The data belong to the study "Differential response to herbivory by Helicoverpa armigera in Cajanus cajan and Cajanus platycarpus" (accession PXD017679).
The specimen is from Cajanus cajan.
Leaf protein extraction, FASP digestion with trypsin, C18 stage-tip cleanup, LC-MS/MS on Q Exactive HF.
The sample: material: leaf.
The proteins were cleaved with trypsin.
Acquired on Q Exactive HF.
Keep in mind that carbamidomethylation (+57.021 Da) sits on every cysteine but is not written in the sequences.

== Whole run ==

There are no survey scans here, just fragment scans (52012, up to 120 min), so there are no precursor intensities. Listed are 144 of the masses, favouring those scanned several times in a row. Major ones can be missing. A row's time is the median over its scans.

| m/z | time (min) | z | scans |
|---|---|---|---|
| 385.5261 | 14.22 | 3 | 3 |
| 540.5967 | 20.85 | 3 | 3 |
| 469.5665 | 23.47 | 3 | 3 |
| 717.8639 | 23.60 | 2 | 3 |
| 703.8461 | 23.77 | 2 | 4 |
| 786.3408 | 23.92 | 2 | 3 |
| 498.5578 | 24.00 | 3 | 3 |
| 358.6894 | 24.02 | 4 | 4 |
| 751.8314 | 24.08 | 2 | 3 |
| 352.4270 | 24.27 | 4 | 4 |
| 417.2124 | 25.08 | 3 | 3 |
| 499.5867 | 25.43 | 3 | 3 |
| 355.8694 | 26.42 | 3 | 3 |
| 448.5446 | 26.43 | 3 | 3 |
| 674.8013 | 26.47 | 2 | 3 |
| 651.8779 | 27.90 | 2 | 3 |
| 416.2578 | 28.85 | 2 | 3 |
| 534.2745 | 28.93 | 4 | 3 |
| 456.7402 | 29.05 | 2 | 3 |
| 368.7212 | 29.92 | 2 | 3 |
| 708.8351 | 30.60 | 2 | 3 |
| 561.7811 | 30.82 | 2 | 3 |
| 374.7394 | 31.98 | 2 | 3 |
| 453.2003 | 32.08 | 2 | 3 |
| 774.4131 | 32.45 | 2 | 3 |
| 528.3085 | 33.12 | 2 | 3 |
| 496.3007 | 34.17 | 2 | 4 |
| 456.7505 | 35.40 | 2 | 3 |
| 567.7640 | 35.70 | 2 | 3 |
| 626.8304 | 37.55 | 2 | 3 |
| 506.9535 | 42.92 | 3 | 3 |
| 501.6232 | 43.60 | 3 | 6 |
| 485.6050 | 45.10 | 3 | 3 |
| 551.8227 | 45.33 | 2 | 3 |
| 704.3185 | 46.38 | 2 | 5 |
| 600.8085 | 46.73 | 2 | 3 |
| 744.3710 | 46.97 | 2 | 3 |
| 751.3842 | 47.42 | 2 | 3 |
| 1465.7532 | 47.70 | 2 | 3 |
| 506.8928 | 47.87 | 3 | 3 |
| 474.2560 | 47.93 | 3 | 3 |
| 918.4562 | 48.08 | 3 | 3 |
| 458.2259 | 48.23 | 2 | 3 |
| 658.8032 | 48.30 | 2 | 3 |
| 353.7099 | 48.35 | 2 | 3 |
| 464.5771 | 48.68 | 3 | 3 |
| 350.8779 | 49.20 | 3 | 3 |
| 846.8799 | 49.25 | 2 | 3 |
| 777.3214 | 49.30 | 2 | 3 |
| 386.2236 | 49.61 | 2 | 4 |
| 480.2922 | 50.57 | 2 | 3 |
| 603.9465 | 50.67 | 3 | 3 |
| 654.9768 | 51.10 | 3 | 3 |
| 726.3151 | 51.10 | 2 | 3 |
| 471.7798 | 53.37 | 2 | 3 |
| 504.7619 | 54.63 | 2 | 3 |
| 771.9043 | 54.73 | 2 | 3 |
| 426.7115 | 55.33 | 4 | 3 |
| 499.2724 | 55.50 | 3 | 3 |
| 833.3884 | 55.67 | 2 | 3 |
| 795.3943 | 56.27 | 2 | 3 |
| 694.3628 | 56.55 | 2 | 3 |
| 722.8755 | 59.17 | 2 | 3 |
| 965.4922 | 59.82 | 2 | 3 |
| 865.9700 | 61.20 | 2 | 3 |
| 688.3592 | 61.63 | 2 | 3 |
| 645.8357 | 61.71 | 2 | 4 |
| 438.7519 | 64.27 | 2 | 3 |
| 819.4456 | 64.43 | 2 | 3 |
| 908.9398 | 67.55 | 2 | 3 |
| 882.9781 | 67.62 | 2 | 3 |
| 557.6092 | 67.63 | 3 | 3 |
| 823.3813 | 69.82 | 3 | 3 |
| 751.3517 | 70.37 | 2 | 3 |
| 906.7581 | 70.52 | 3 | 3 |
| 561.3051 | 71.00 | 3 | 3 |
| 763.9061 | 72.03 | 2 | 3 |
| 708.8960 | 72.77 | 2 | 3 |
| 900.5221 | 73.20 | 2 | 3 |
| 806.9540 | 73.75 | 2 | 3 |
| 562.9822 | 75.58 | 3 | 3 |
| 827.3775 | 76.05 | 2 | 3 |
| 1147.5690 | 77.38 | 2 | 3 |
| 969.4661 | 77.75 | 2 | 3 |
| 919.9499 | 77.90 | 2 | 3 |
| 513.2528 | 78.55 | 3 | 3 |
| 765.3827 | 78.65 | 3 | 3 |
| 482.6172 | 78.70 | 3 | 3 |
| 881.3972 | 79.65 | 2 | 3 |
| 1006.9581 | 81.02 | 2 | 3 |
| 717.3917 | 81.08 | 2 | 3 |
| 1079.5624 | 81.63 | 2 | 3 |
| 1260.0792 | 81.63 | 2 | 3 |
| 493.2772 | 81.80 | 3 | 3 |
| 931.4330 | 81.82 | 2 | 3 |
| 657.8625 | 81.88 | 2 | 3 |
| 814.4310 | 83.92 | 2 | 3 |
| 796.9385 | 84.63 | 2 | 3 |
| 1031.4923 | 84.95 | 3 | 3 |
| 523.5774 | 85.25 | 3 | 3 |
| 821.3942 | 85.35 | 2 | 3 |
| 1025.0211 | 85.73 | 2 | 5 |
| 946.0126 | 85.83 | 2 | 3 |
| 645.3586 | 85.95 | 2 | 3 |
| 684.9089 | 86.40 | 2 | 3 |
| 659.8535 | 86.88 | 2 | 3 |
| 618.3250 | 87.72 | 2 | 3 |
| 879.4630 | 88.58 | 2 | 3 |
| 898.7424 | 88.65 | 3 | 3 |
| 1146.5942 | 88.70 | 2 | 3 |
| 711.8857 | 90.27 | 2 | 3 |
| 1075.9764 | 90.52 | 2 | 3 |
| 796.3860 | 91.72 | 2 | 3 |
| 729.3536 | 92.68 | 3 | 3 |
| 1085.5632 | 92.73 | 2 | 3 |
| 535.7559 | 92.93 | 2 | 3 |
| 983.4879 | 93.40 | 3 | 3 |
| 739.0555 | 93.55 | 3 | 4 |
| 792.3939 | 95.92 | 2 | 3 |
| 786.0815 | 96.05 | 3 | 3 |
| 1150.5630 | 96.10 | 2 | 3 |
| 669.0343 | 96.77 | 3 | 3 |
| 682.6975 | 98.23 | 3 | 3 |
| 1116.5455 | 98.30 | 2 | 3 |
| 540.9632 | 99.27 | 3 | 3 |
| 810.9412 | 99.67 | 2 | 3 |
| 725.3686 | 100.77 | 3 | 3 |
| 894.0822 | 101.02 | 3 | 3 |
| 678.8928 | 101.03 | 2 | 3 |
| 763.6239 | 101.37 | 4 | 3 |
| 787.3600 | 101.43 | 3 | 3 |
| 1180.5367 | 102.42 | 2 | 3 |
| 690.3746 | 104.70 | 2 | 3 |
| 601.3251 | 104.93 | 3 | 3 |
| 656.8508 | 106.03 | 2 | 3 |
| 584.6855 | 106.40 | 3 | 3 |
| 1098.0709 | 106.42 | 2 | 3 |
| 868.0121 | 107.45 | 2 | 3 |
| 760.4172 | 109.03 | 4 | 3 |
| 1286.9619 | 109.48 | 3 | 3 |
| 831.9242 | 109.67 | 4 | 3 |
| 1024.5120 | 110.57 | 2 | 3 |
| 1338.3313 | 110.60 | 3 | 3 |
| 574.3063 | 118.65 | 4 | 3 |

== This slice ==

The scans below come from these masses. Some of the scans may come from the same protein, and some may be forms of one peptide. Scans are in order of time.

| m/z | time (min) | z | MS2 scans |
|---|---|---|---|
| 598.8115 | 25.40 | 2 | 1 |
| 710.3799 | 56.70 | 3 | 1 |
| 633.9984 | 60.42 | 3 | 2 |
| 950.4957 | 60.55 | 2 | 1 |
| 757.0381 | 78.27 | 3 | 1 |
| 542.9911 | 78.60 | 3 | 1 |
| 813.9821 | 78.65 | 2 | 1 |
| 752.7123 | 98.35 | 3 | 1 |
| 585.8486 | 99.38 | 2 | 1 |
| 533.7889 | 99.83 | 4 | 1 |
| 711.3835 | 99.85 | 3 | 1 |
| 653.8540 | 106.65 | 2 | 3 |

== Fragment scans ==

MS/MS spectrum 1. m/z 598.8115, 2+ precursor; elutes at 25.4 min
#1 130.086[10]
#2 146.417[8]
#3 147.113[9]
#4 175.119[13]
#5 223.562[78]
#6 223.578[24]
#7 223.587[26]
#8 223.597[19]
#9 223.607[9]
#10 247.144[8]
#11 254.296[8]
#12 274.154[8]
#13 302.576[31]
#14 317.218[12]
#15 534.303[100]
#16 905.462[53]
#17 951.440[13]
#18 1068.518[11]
Peptide matches:
- KYSEATAEAVK (confidence 95%)
Source protein: Alpha-L-fucosidase 2 (KK1_008039, A0A151U7Q5)
Interpreted peaks: y(1) = 147.113; y(3) = 317.218; y(9) = 905.462; y(10) = 1068.518; b(9) = 951.440; y(1)-NH3 = 130.086; b(2)-H2O = 274.154

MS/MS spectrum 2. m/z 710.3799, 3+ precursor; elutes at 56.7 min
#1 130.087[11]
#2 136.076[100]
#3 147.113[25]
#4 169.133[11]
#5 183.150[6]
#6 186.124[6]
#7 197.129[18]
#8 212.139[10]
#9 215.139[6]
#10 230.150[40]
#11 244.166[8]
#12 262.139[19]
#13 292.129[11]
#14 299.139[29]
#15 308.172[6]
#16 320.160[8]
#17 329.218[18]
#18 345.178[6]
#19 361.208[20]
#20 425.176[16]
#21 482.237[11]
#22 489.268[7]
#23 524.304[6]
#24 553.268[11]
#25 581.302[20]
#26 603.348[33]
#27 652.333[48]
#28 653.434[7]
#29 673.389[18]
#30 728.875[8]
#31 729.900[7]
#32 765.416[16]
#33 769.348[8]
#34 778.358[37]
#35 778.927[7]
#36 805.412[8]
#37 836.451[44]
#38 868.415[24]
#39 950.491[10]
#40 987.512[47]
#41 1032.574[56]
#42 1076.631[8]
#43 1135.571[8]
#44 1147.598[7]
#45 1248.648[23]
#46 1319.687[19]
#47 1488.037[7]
Peptide matches:
- TKVSSAVHATDPVAIYQVDK (confidence 99%)
Source protein: Fasciclin-like arabinogalactan protein 7 (KK1_030211, A0A151RZZ4)
Interpreted peaks: y(1) = 147.113; y(2) = 262.139; y(3) = 361.208; y(4) = 489.268; y(5) = 652.333; y(6) = 765.416; y(7) = 836.451; y(9) = 1032.574; y(10) = 1147.598; y(11) = 1248.648; y(12) = 1319.687; y(13)²⁺ = 728.875; y(18)²⁺ = 950.491; b(2) = 230.150; b(3) = 329.218; b(7) = 673.389; y(1)-NH3 = 130.087; y(15)-NH3²⁺ = 805.412; b(2)-H2O = 212.139; int PV-CO = 169.133; int PV = 197.129; int YQ = 292.129; int AVH = 308.172; int VSSA = 345.178; int HATD = 425.176; Imm-Y = 136.076

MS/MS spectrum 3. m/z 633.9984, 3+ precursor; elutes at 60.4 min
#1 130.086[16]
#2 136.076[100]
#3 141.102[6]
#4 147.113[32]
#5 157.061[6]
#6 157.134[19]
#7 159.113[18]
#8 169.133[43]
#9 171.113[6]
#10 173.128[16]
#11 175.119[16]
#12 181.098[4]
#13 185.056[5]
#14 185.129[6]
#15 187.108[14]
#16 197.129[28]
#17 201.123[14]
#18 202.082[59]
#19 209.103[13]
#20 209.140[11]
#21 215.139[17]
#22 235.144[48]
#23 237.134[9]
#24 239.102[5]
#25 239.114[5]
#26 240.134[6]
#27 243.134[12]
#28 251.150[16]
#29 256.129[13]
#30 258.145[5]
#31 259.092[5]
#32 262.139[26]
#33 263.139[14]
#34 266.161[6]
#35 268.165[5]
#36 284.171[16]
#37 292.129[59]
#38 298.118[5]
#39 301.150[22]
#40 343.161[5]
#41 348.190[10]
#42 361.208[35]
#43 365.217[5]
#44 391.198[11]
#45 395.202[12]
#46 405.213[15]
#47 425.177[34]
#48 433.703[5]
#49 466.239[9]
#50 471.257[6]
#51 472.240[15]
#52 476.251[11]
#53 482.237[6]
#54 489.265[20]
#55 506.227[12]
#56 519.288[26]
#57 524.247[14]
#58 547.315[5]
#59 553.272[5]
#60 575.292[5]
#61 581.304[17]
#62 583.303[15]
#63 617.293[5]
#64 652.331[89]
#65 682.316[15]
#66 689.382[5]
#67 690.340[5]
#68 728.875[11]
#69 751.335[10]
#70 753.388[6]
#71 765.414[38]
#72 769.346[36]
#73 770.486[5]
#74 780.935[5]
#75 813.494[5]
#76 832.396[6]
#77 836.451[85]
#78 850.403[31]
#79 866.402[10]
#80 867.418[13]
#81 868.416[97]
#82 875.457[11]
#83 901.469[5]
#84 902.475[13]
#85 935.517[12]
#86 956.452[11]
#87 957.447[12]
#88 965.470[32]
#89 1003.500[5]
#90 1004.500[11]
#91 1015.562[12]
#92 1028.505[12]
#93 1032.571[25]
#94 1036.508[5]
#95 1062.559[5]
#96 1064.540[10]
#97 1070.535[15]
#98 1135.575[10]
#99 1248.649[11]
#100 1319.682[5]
Relative to scan 2, the neutral mass is about 229.14 Da lighter. Shared peaks include that scan's y(2), y(3), y(4), y(6), y(7), y(9), y(12) and y(13)²⁺.
Peptide matches:
- VSSAVHATDPVAIYQVDK (confidence 99%)
Source protein: Fasciclin-like arabinogalactan protein 7 (KK1_030211, A0A151RZZ4)
Interpreted peaks: y(1) = 147.113; y(2) = 262.139; y(3) = 361.208; y(4) = 489.265; y(6) = 765.414; y(7) = 836.451; y(8) = 935.517; y(9) = 1032.571; y(12) = 1319.682; y(13)²⁺ = 728.875; b(2) = 187.108; b(6) = 581.304; b(8) = 753.388; b(9) = 868.416; b(10) = 965.470; b(11) = 1064.540; b(12) = 1135.575; b(13) = 1248.649; y(1)-NH3 = 130.086; y(4)-H2O = 471.257; y(4)-NH3 = 472.240; b(3)-H2O = 256.129; b(9)-H2O = 850.403; a(2) = 159.113; int AI-CO = 157.134; int PV-CO = 169.133; int AV = 171.113; int AI = 185.129; int PV = 197.129; int HA = 209.103; int VH-CO = 209.140; int VH = 237.134; int SAV-H2O = 240.134; int SAV = 258.145; int PVA = 268.165; int YQ = 292.129; int QVD = 343.161; int AIY = 348.190; int YQV = 391.198; int SAVH = 395.202; int IYQ = 405.213; int HATD = 425.177; int AIYQ = 476.251; int YQVD = 506.227; Imm-Y = 136.076

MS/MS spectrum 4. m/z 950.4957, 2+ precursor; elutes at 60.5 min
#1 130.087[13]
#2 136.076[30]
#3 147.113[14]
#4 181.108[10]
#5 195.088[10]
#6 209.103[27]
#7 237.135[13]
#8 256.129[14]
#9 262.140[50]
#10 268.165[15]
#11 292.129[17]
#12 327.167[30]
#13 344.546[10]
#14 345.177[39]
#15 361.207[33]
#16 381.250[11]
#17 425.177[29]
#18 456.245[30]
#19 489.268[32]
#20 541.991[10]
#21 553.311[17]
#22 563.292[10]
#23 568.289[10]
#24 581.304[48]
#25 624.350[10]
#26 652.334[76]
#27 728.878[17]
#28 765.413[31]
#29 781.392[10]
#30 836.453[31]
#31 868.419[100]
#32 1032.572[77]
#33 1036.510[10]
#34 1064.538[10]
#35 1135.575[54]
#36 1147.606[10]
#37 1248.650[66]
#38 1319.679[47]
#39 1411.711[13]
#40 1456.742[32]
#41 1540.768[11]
The same neutral mass as scan 3, at another charge and at about the same time. Recurring here: scan 3's y(2), y(3), y(4), y(6), y(7), y(9), y(12) and y(13)²⁺.
Peptide matches:
- VSSAVHATDPVAIYQVDK (confidence 99%)
Source protein: Fasciclin-like arabinogalactan protein 7 (KK1_030211, A0A151RZZ4)
Interpreted peaks: y(1) = 147.113; y(2) = 262.140; y(3) = 361.207; y(4) = 489.268; y(6) = 765.413; y(7) = 836.453; y(9) = 1032.572; y(10) = 1147.606; y(12) = 1319.679; y(13) = 1456.742; y(13)²⁺ = 728.878; b(4) = 345.177; b(6) = 581.304; b(7) = 652.334; b(9) = 868.419; b(11) = 1064.538; b(12) = 1135.575; b(12)²⁺ = 568.289; b(13) = 1248.650; b(14) = 1411.711; y(1)-NH3 = 130.087; b(3)-H2O = 256.129; b(4)-H2O = 327.167; b(6)-H2O = 563.292; a(6) = 553.311; a(7) = 624.350; int HA-CO = 181.108; int HA = 209.103; int VH = 237.135; int PVA = 268.165; int YQ = 292.129; int PVAI = 381.250; int HATD = 425.177; Imm-Y = 136.076

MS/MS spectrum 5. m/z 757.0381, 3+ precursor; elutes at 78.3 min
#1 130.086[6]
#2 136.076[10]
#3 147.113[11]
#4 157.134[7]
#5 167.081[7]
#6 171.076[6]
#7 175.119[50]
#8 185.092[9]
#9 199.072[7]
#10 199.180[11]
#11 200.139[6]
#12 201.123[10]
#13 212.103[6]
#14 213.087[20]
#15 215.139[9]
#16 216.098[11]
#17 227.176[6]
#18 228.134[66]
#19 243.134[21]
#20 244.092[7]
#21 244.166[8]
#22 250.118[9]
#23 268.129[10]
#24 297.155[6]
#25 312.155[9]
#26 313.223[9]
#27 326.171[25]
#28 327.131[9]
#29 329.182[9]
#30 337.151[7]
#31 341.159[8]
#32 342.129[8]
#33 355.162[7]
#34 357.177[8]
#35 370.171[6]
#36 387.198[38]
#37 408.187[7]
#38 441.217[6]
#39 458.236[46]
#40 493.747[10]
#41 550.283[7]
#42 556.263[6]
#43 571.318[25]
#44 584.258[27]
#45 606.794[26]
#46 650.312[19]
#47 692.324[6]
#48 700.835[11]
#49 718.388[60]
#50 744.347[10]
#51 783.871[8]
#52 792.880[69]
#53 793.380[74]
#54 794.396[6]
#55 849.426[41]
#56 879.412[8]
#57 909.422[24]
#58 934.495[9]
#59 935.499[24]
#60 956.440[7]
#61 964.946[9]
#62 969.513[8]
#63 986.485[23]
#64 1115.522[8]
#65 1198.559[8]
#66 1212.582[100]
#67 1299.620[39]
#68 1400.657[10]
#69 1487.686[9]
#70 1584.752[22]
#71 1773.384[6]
Peptide matches:
- GGLLETNPSTSPEHMFIAPDR (confidence 99%)
Source protein: Alpha-L-fucosidase 2 (KK1_008039, A0A151U7Q5)
Interpreted peaks: y(1) = 175.119; y(3) = 387.198; y(4) = 458.236; y(6) = 718.388; y(7) = 849.426; y(8) = 986.485; y(8)²⁺ = 493.747; y(9) = 1115.522; y(10) = 1212.582; y(10)²⁺ = 606.794; y(11) = 1299.620; y(11)²⁺ = 650.312; y(12) = 1400.657; y(12)²⁺ = 700.835; y(13) = 1487.686; y(13)²⁺ = 744.347; y(14) = 1584.752; y(14)²⁺ = 792.880; y(17)²⁺ = 964.946; b(3) = 228.134; y(3)-NH3 = 370.171; y(12)-NH3²⁺ = 692.324; y(14)-H2O²⁺ = 783.871; y(17)-NH3²⁺ = 956.440; a(3) = 200.139; int PS-H2O = 167.081; int PS = 185.092; int LL-CO = 199.180; int NP = 212.103; int PD = 213.087; int LE-CO = 215.139; int TN = 216.098; int LL = 227.176; int LE = 243.134; y(14)²⁺+i = 793.380

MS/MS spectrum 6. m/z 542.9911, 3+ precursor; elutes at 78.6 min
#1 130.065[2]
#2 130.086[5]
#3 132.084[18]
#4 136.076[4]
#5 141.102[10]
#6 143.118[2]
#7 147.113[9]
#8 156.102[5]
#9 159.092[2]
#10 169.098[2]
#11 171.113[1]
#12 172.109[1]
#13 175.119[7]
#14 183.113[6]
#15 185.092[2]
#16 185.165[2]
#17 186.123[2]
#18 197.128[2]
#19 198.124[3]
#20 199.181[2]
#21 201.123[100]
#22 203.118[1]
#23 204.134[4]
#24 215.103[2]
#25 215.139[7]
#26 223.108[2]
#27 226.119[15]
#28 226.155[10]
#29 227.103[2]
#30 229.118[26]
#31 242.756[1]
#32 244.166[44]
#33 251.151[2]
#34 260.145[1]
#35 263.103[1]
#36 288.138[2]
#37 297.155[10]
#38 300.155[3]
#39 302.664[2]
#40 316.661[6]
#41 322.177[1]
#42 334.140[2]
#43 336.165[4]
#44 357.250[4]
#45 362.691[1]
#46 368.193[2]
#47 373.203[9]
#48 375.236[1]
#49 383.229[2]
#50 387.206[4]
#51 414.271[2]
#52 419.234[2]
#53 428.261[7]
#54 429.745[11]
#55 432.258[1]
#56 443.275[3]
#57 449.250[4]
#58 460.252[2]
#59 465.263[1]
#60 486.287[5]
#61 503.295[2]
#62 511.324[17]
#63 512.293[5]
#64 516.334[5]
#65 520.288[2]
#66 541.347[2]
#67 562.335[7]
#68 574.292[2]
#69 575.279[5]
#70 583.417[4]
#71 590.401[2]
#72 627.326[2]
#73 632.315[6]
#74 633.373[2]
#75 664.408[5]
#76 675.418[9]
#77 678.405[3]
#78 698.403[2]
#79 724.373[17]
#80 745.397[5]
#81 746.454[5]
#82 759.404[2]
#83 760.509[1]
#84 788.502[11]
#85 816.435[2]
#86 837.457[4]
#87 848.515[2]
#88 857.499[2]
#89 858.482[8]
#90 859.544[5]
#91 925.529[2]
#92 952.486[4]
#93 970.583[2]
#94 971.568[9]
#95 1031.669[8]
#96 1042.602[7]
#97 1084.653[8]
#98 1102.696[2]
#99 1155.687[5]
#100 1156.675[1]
Peptide matches:
- DIAPQAPTHILIIPK (confidence 99%)
Source protein: 14 kDa zinc-binding protein (KK1_018627, A0A151TAE8)
Interpreted peaks: y(1) = 147.113; y(2) = 244.166; y(3) = 357.250; y(5) = 583.417; y(9) = 1031.669; y(9)²⁺ = 516.334; y(10) = 1102.696; y(12)²⁺ = 664.408; y(12)³⁺ = 443.275; b(2) = 229.118; b(3) = 300.155; y(1)-NH3 = 130.086; y(2)-H2O = 226.155; a(2) = 201.123; int APQ = 297.155; int PTH = 336.165; int APQA = 368.193; int PTHI = 449.250; int PTHIL = 562.335; int PQAPTH = 632.315; int PTHILI = 675.418
Likely interfering peptide: ELVDAFDLPDHVTR, 3+, precursor 542.94. Ions: y(1) = 175.119; y(3) = 375.236; y(4) = 512.293; y(6) = 724.373; y(7) = 837.457; y(8) = 952.486

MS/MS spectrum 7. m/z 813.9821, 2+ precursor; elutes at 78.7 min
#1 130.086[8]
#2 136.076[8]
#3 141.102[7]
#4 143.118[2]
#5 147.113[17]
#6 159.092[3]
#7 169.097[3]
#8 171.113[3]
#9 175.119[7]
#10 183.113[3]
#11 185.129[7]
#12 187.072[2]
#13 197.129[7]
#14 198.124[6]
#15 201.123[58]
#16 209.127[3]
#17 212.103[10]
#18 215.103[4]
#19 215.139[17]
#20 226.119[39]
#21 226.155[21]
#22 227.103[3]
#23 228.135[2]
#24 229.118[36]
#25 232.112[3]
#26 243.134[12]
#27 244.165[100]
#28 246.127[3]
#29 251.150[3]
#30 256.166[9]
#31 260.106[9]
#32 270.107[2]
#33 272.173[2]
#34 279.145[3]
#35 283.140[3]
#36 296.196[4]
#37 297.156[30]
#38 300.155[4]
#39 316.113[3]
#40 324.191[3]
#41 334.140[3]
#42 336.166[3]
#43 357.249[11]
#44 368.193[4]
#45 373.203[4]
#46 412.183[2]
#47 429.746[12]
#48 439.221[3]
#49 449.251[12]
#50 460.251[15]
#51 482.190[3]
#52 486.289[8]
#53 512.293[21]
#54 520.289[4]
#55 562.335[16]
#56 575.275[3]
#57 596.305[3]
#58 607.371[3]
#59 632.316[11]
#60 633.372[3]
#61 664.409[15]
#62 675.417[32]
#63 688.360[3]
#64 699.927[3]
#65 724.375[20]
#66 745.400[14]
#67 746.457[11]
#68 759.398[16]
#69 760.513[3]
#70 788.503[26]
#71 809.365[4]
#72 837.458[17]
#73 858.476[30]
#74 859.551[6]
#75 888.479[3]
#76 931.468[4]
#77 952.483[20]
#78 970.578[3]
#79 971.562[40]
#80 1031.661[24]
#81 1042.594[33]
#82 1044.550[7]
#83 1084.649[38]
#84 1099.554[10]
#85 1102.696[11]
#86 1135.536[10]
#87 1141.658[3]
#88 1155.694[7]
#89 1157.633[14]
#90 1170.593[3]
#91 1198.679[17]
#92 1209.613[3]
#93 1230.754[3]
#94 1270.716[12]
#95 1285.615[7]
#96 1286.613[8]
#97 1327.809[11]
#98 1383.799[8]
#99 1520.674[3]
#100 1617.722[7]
The same neutral mass as scan 6, in a different charge state and at about the same time. Recurring here: scan 6's b(2), b(3), y(1), y(2), y(3), y(9), y(10) and y(12)²⁺.
Peptide matches:
- DIAPQAPTHILIIPK (confidence 99%)
Source protein: 14 kDa zinc-binding protein (KK1_018627, A0A151TAE8)
Interpreted peaks: y(1) = 147.113; y(2) = 244.165; y(3) = 357.249; y(9) = 1031.661; y(10) = 1102.696; y(11) = 1230.754; y(12) = 1327.809; y(12)²⁺ = 664.409; y(13)²⁺ = 699.927; b(2) = 229.118; b(3) = 300.155; b(6) = 596.305; b(9) = 931.468; b(10) = 1044.550; b(11) = 1157.633; b(12) = 1270.716; b(13) = 1383.799; y(1)-NH3 = 130.086; y(2)-H2O = 226.155; y(11)-NH3²⁺ = 607.371; a(2) = 201.123; int APQ = 297.156; int PTH = 336.166; int APQA = 368.193; int PTHI = 449.251; int PTHIL = 562.335; int PQAPTH = 632.316; int PTHILI = 675.417

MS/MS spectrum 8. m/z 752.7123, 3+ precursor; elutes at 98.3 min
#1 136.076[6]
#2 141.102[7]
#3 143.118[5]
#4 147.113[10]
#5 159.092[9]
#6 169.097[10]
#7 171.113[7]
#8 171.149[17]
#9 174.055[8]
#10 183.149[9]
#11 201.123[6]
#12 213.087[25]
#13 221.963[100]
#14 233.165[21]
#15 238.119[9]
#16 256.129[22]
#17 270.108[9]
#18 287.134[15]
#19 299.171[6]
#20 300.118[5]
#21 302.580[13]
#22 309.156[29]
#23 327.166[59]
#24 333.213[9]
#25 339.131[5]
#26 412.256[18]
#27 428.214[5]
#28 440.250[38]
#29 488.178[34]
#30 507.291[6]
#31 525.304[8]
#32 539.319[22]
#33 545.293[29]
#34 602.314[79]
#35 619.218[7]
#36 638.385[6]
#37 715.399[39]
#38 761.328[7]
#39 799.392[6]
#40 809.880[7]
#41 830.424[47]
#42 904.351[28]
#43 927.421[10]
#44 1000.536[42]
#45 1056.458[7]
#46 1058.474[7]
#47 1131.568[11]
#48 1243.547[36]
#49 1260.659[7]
Peptide matches: unidentified

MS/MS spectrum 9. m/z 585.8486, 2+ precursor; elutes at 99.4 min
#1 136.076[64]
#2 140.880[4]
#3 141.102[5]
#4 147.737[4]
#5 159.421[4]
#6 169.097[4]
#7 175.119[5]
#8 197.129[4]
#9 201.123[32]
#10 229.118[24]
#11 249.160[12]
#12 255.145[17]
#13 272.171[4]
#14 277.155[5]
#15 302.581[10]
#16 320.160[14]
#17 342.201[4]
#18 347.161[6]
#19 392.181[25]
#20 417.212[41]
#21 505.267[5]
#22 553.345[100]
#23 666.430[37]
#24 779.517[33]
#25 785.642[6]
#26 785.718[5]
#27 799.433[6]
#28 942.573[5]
Peptide matches:
- DLYLLPALPR (confidence 99%)
Source protein: Alpha-L-fucosidase 2 (KK1_008039, A0A151U7Q5)
Interpreted peaks: y(1) = 175.119; y(2) = 272.171; y(5) = 553.345; y(6) = 666.430; y(7) = 779.517; y(8) = 942.573; b(2) = 229.118; b(3) = 392.181; b(4) = 505.267; y(2)-NH3 = 255.145; a(2) = 201.123; int PA-CO = 141.102; int PA = 169.097; int LY-CO = 249.160; int LY = 277.155; Imm-Y = 136.076

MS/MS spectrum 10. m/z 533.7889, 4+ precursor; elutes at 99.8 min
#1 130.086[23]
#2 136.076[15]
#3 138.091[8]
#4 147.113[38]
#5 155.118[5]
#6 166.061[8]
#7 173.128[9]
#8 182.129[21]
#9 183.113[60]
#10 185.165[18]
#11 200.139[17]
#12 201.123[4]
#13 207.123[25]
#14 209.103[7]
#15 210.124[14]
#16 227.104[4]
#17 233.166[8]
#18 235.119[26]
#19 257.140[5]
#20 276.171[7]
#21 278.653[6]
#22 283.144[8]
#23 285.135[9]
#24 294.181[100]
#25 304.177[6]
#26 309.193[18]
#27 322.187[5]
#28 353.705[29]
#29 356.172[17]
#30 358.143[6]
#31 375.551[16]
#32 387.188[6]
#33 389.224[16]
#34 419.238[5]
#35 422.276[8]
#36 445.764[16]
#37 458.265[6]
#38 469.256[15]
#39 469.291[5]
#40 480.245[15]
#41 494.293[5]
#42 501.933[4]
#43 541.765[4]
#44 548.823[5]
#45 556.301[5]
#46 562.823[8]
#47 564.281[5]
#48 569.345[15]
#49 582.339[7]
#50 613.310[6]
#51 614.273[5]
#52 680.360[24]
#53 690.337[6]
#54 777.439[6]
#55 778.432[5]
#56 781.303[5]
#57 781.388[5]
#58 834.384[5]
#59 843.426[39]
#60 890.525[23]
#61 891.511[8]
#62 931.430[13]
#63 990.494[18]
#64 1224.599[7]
Peptide matches:
- QVVLFHALPHFYSLADFK (confidence 90%)
Source protein: Fasciclin-like arabinogalactan protein 7 (KK1_030211, A0A151RZZ4)
Interpreted peaks: y(1) = 147.113; y(2) = 294.181; y(4) = 480.245; y(6) = 680.360; y(7) = 843.426; y(8) = 990.494; y(9)²⁺ = 564.281; y(10) = 1224.599; y(1)-NH3 = 130.086; y(2)-H2O = 276.171; b(2)-H2O = 210.124; b(3)-H2O = 309.193; b(4)-H2O = 422.276; b(5)-H2O = 569.345; b(6)-H2O²⁺ = 353.705; b(7)-H2O = 777.439; b(7)-NH3 = 778.432; b(7)-H2O²⁺ = 389.224; b(8)-H2O = 890.525; b(8)-NH3 = 891.511; b(8)-H2O²⁺ = 445.764; b(9)-H2O²⁺ = 494.293; b(10)-H2O²⁺ = 562.823; a(2) = 200.139; int SL-CO = 173.128; int SL-H2O = 183.113; int SL = 201.123; int PH-CO = 207.123; int HA = 209.103; int PH = 235.119; int FH-CO = 257.140; int FH = 285.135; int HAL = 322.187; int FHA = 356.172; int SLAD = 387.188; int HALP = 419.238; int LFHA = 469.256; Imm-Y = 136.076

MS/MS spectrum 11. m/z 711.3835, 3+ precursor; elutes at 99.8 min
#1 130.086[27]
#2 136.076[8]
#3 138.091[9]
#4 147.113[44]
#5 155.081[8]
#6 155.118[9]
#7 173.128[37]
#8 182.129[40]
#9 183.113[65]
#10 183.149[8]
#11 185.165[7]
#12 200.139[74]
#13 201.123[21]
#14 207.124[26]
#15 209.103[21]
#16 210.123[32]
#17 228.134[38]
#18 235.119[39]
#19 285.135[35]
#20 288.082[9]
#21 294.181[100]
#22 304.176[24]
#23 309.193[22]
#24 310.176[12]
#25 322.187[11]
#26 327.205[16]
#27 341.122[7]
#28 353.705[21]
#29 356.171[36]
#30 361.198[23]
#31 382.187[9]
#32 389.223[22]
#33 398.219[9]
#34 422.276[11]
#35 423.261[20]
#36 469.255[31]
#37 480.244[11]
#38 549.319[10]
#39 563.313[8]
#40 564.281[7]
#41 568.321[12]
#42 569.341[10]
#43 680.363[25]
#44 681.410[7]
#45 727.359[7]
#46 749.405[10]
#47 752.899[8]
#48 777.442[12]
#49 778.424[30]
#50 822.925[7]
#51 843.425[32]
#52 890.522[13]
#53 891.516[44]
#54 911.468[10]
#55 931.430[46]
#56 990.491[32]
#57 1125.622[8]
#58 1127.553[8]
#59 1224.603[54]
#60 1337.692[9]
The same neutral mass as scan 10, at another charge and at about the same time. Shared peaks include that scan's y(1), y(2), y(4), y(6), y(7), y(8), y(9)²⁺ and y(10).
Peptide matches:
- QVVLFHALPHFYSLADFK (confidence 99%)
Source protein: Fasciclin-like arabinogalactan protein 7 (KK1_030211, A0A151RZZ4)
Interpreted peaks: y(1) = 147.113; y(2) = 294.181; y(4) = 480.244; y(6) = 680.363; y(7) = 843.425; y(8) = 990.491; y(9) = 1127.553; y(9)²⁺ = 564.281; y(10) = 1224.603; y(11) = 1337.692; b(2) = 228.134; b(3) = 327.205; y(1)-NH3 = 130.086; b(2)-H2O = 210.123; b(3)-H2O = 309.193; b(3)-NH3 = 310.176; b(4)-H2O = 422.276; b(4)-NH3 = 423.261; b(5)-H2O = 569.341; b(6)-H2O²⁺ = 353.705; b(7)-H2O = 777.442; b(7)-NH3 = 778.424; b(7)-H2O²⁺ = 389.223; b(8)-H2O = 890.522; b(8)-NH3 = 891.516; b(10)-NH3 = 1125.622; b(10)-NH3²⁺ = 563.313; b(16)-NH3²⁺ = 911.468; a(2) = 200.139; int SL-CO = 173.128; int SL-H2O = 183.113; int SL = 201.123; int PH-CO = 207.124; int HA = 209.103; int PH = 235.119; int FH = 285.135; int HAL = 322.187; int FHA = 356.171; int PHF = 382.187; int LFH = 398.219; int LFHA = 469.255; Imm-Y = 136.076

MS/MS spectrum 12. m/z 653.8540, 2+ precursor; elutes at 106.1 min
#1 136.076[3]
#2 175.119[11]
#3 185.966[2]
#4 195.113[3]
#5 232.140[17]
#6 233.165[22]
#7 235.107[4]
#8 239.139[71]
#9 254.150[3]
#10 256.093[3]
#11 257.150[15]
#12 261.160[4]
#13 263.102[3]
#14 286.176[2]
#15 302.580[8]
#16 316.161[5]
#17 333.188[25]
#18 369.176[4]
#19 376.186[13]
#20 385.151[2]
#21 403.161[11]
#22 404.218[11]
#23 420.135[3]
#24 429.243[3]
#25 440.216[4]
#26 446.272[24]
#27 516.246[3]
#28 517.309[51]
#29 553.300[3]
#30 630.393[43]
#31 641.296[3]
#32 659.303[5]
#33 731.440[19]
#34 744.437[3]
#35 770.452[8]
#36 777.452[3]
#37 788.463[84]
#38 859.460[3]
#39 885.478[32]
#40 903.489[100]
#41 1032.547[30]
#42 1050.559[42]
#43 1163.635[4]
Peptide matches: no confident match

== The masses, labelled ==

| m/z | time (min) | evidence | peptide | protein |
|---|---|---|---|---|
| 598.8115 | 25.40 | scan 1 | KYSEATAEAVK | Alpha-L-fucosidase 2 (A0A151U7Q5) |
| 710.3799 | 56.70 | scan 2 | TKVSSAVHATDPVAIYQVDK | Fasciclin-like arabinogalactan protein 7 (A0A151RZZ4) |
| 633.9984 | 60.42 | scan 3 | VSSAVHATDPVAIYQVDK | Fasciclin-like arabinogalactan protein 7 (A0A151RZZ4) |
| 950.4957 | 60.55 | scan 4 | VSSAVHATDPVAIYQVDK | Fasciclin-like arabinogalactan protein 7 (A0A151RZZ4) |
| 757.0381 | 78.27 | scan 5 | GGLLETNPSTSPEHMFIAPDR | Alpha-L-fucosidase 2 (A0A151U7Q5) |
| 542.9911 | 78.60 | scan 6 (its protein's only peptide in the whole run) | DIAPQAPTHILIIPK | 14 kDa zinc-binding protein (A0A151TAE8) (rests on one peptide) |
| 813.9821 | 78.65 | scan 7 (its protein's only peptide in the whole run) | DIAPQAPTHILIIPK | 14 kDa zinc-binding protein (A0A151TAE8) (rests on one peptide) |
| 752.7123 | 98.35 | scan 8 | unassigned | - |
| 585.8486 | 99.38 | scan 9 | DLYLLPALPR | Alpha-L-fucosidase 2 (A0A151U7Q5) |
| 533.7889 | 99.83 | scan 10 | QVVLFHALPHFYSLADFK | Fasciclin-like arabinogalactan protein 7 (A0A151RZZ4) |
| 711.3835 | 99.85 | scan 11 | QVVLFHALPHFYSLADFK | Fasciclin-like arabinogalactan protein 7 (A0A151RZZ4) |
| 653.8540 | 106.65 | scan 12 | unassigned | - |

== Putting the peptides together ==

- Scans 1, 5 and 9: 3 peptides of Alpha-L-fucosidase 2 (KK1_008039, A0A151U7Q5). These scans cover residues 740-750, 1184-1204 and 1393-1402 of its 1482 residues.
- Scans 2, 3, 4, 10 and 11: 3 peptides of Fasciclin-like arabinogalactan protein 7 (KK1_030211, A0A151RZZ4). These scans cover residues 111-128 and 164-183 of its 258 residues.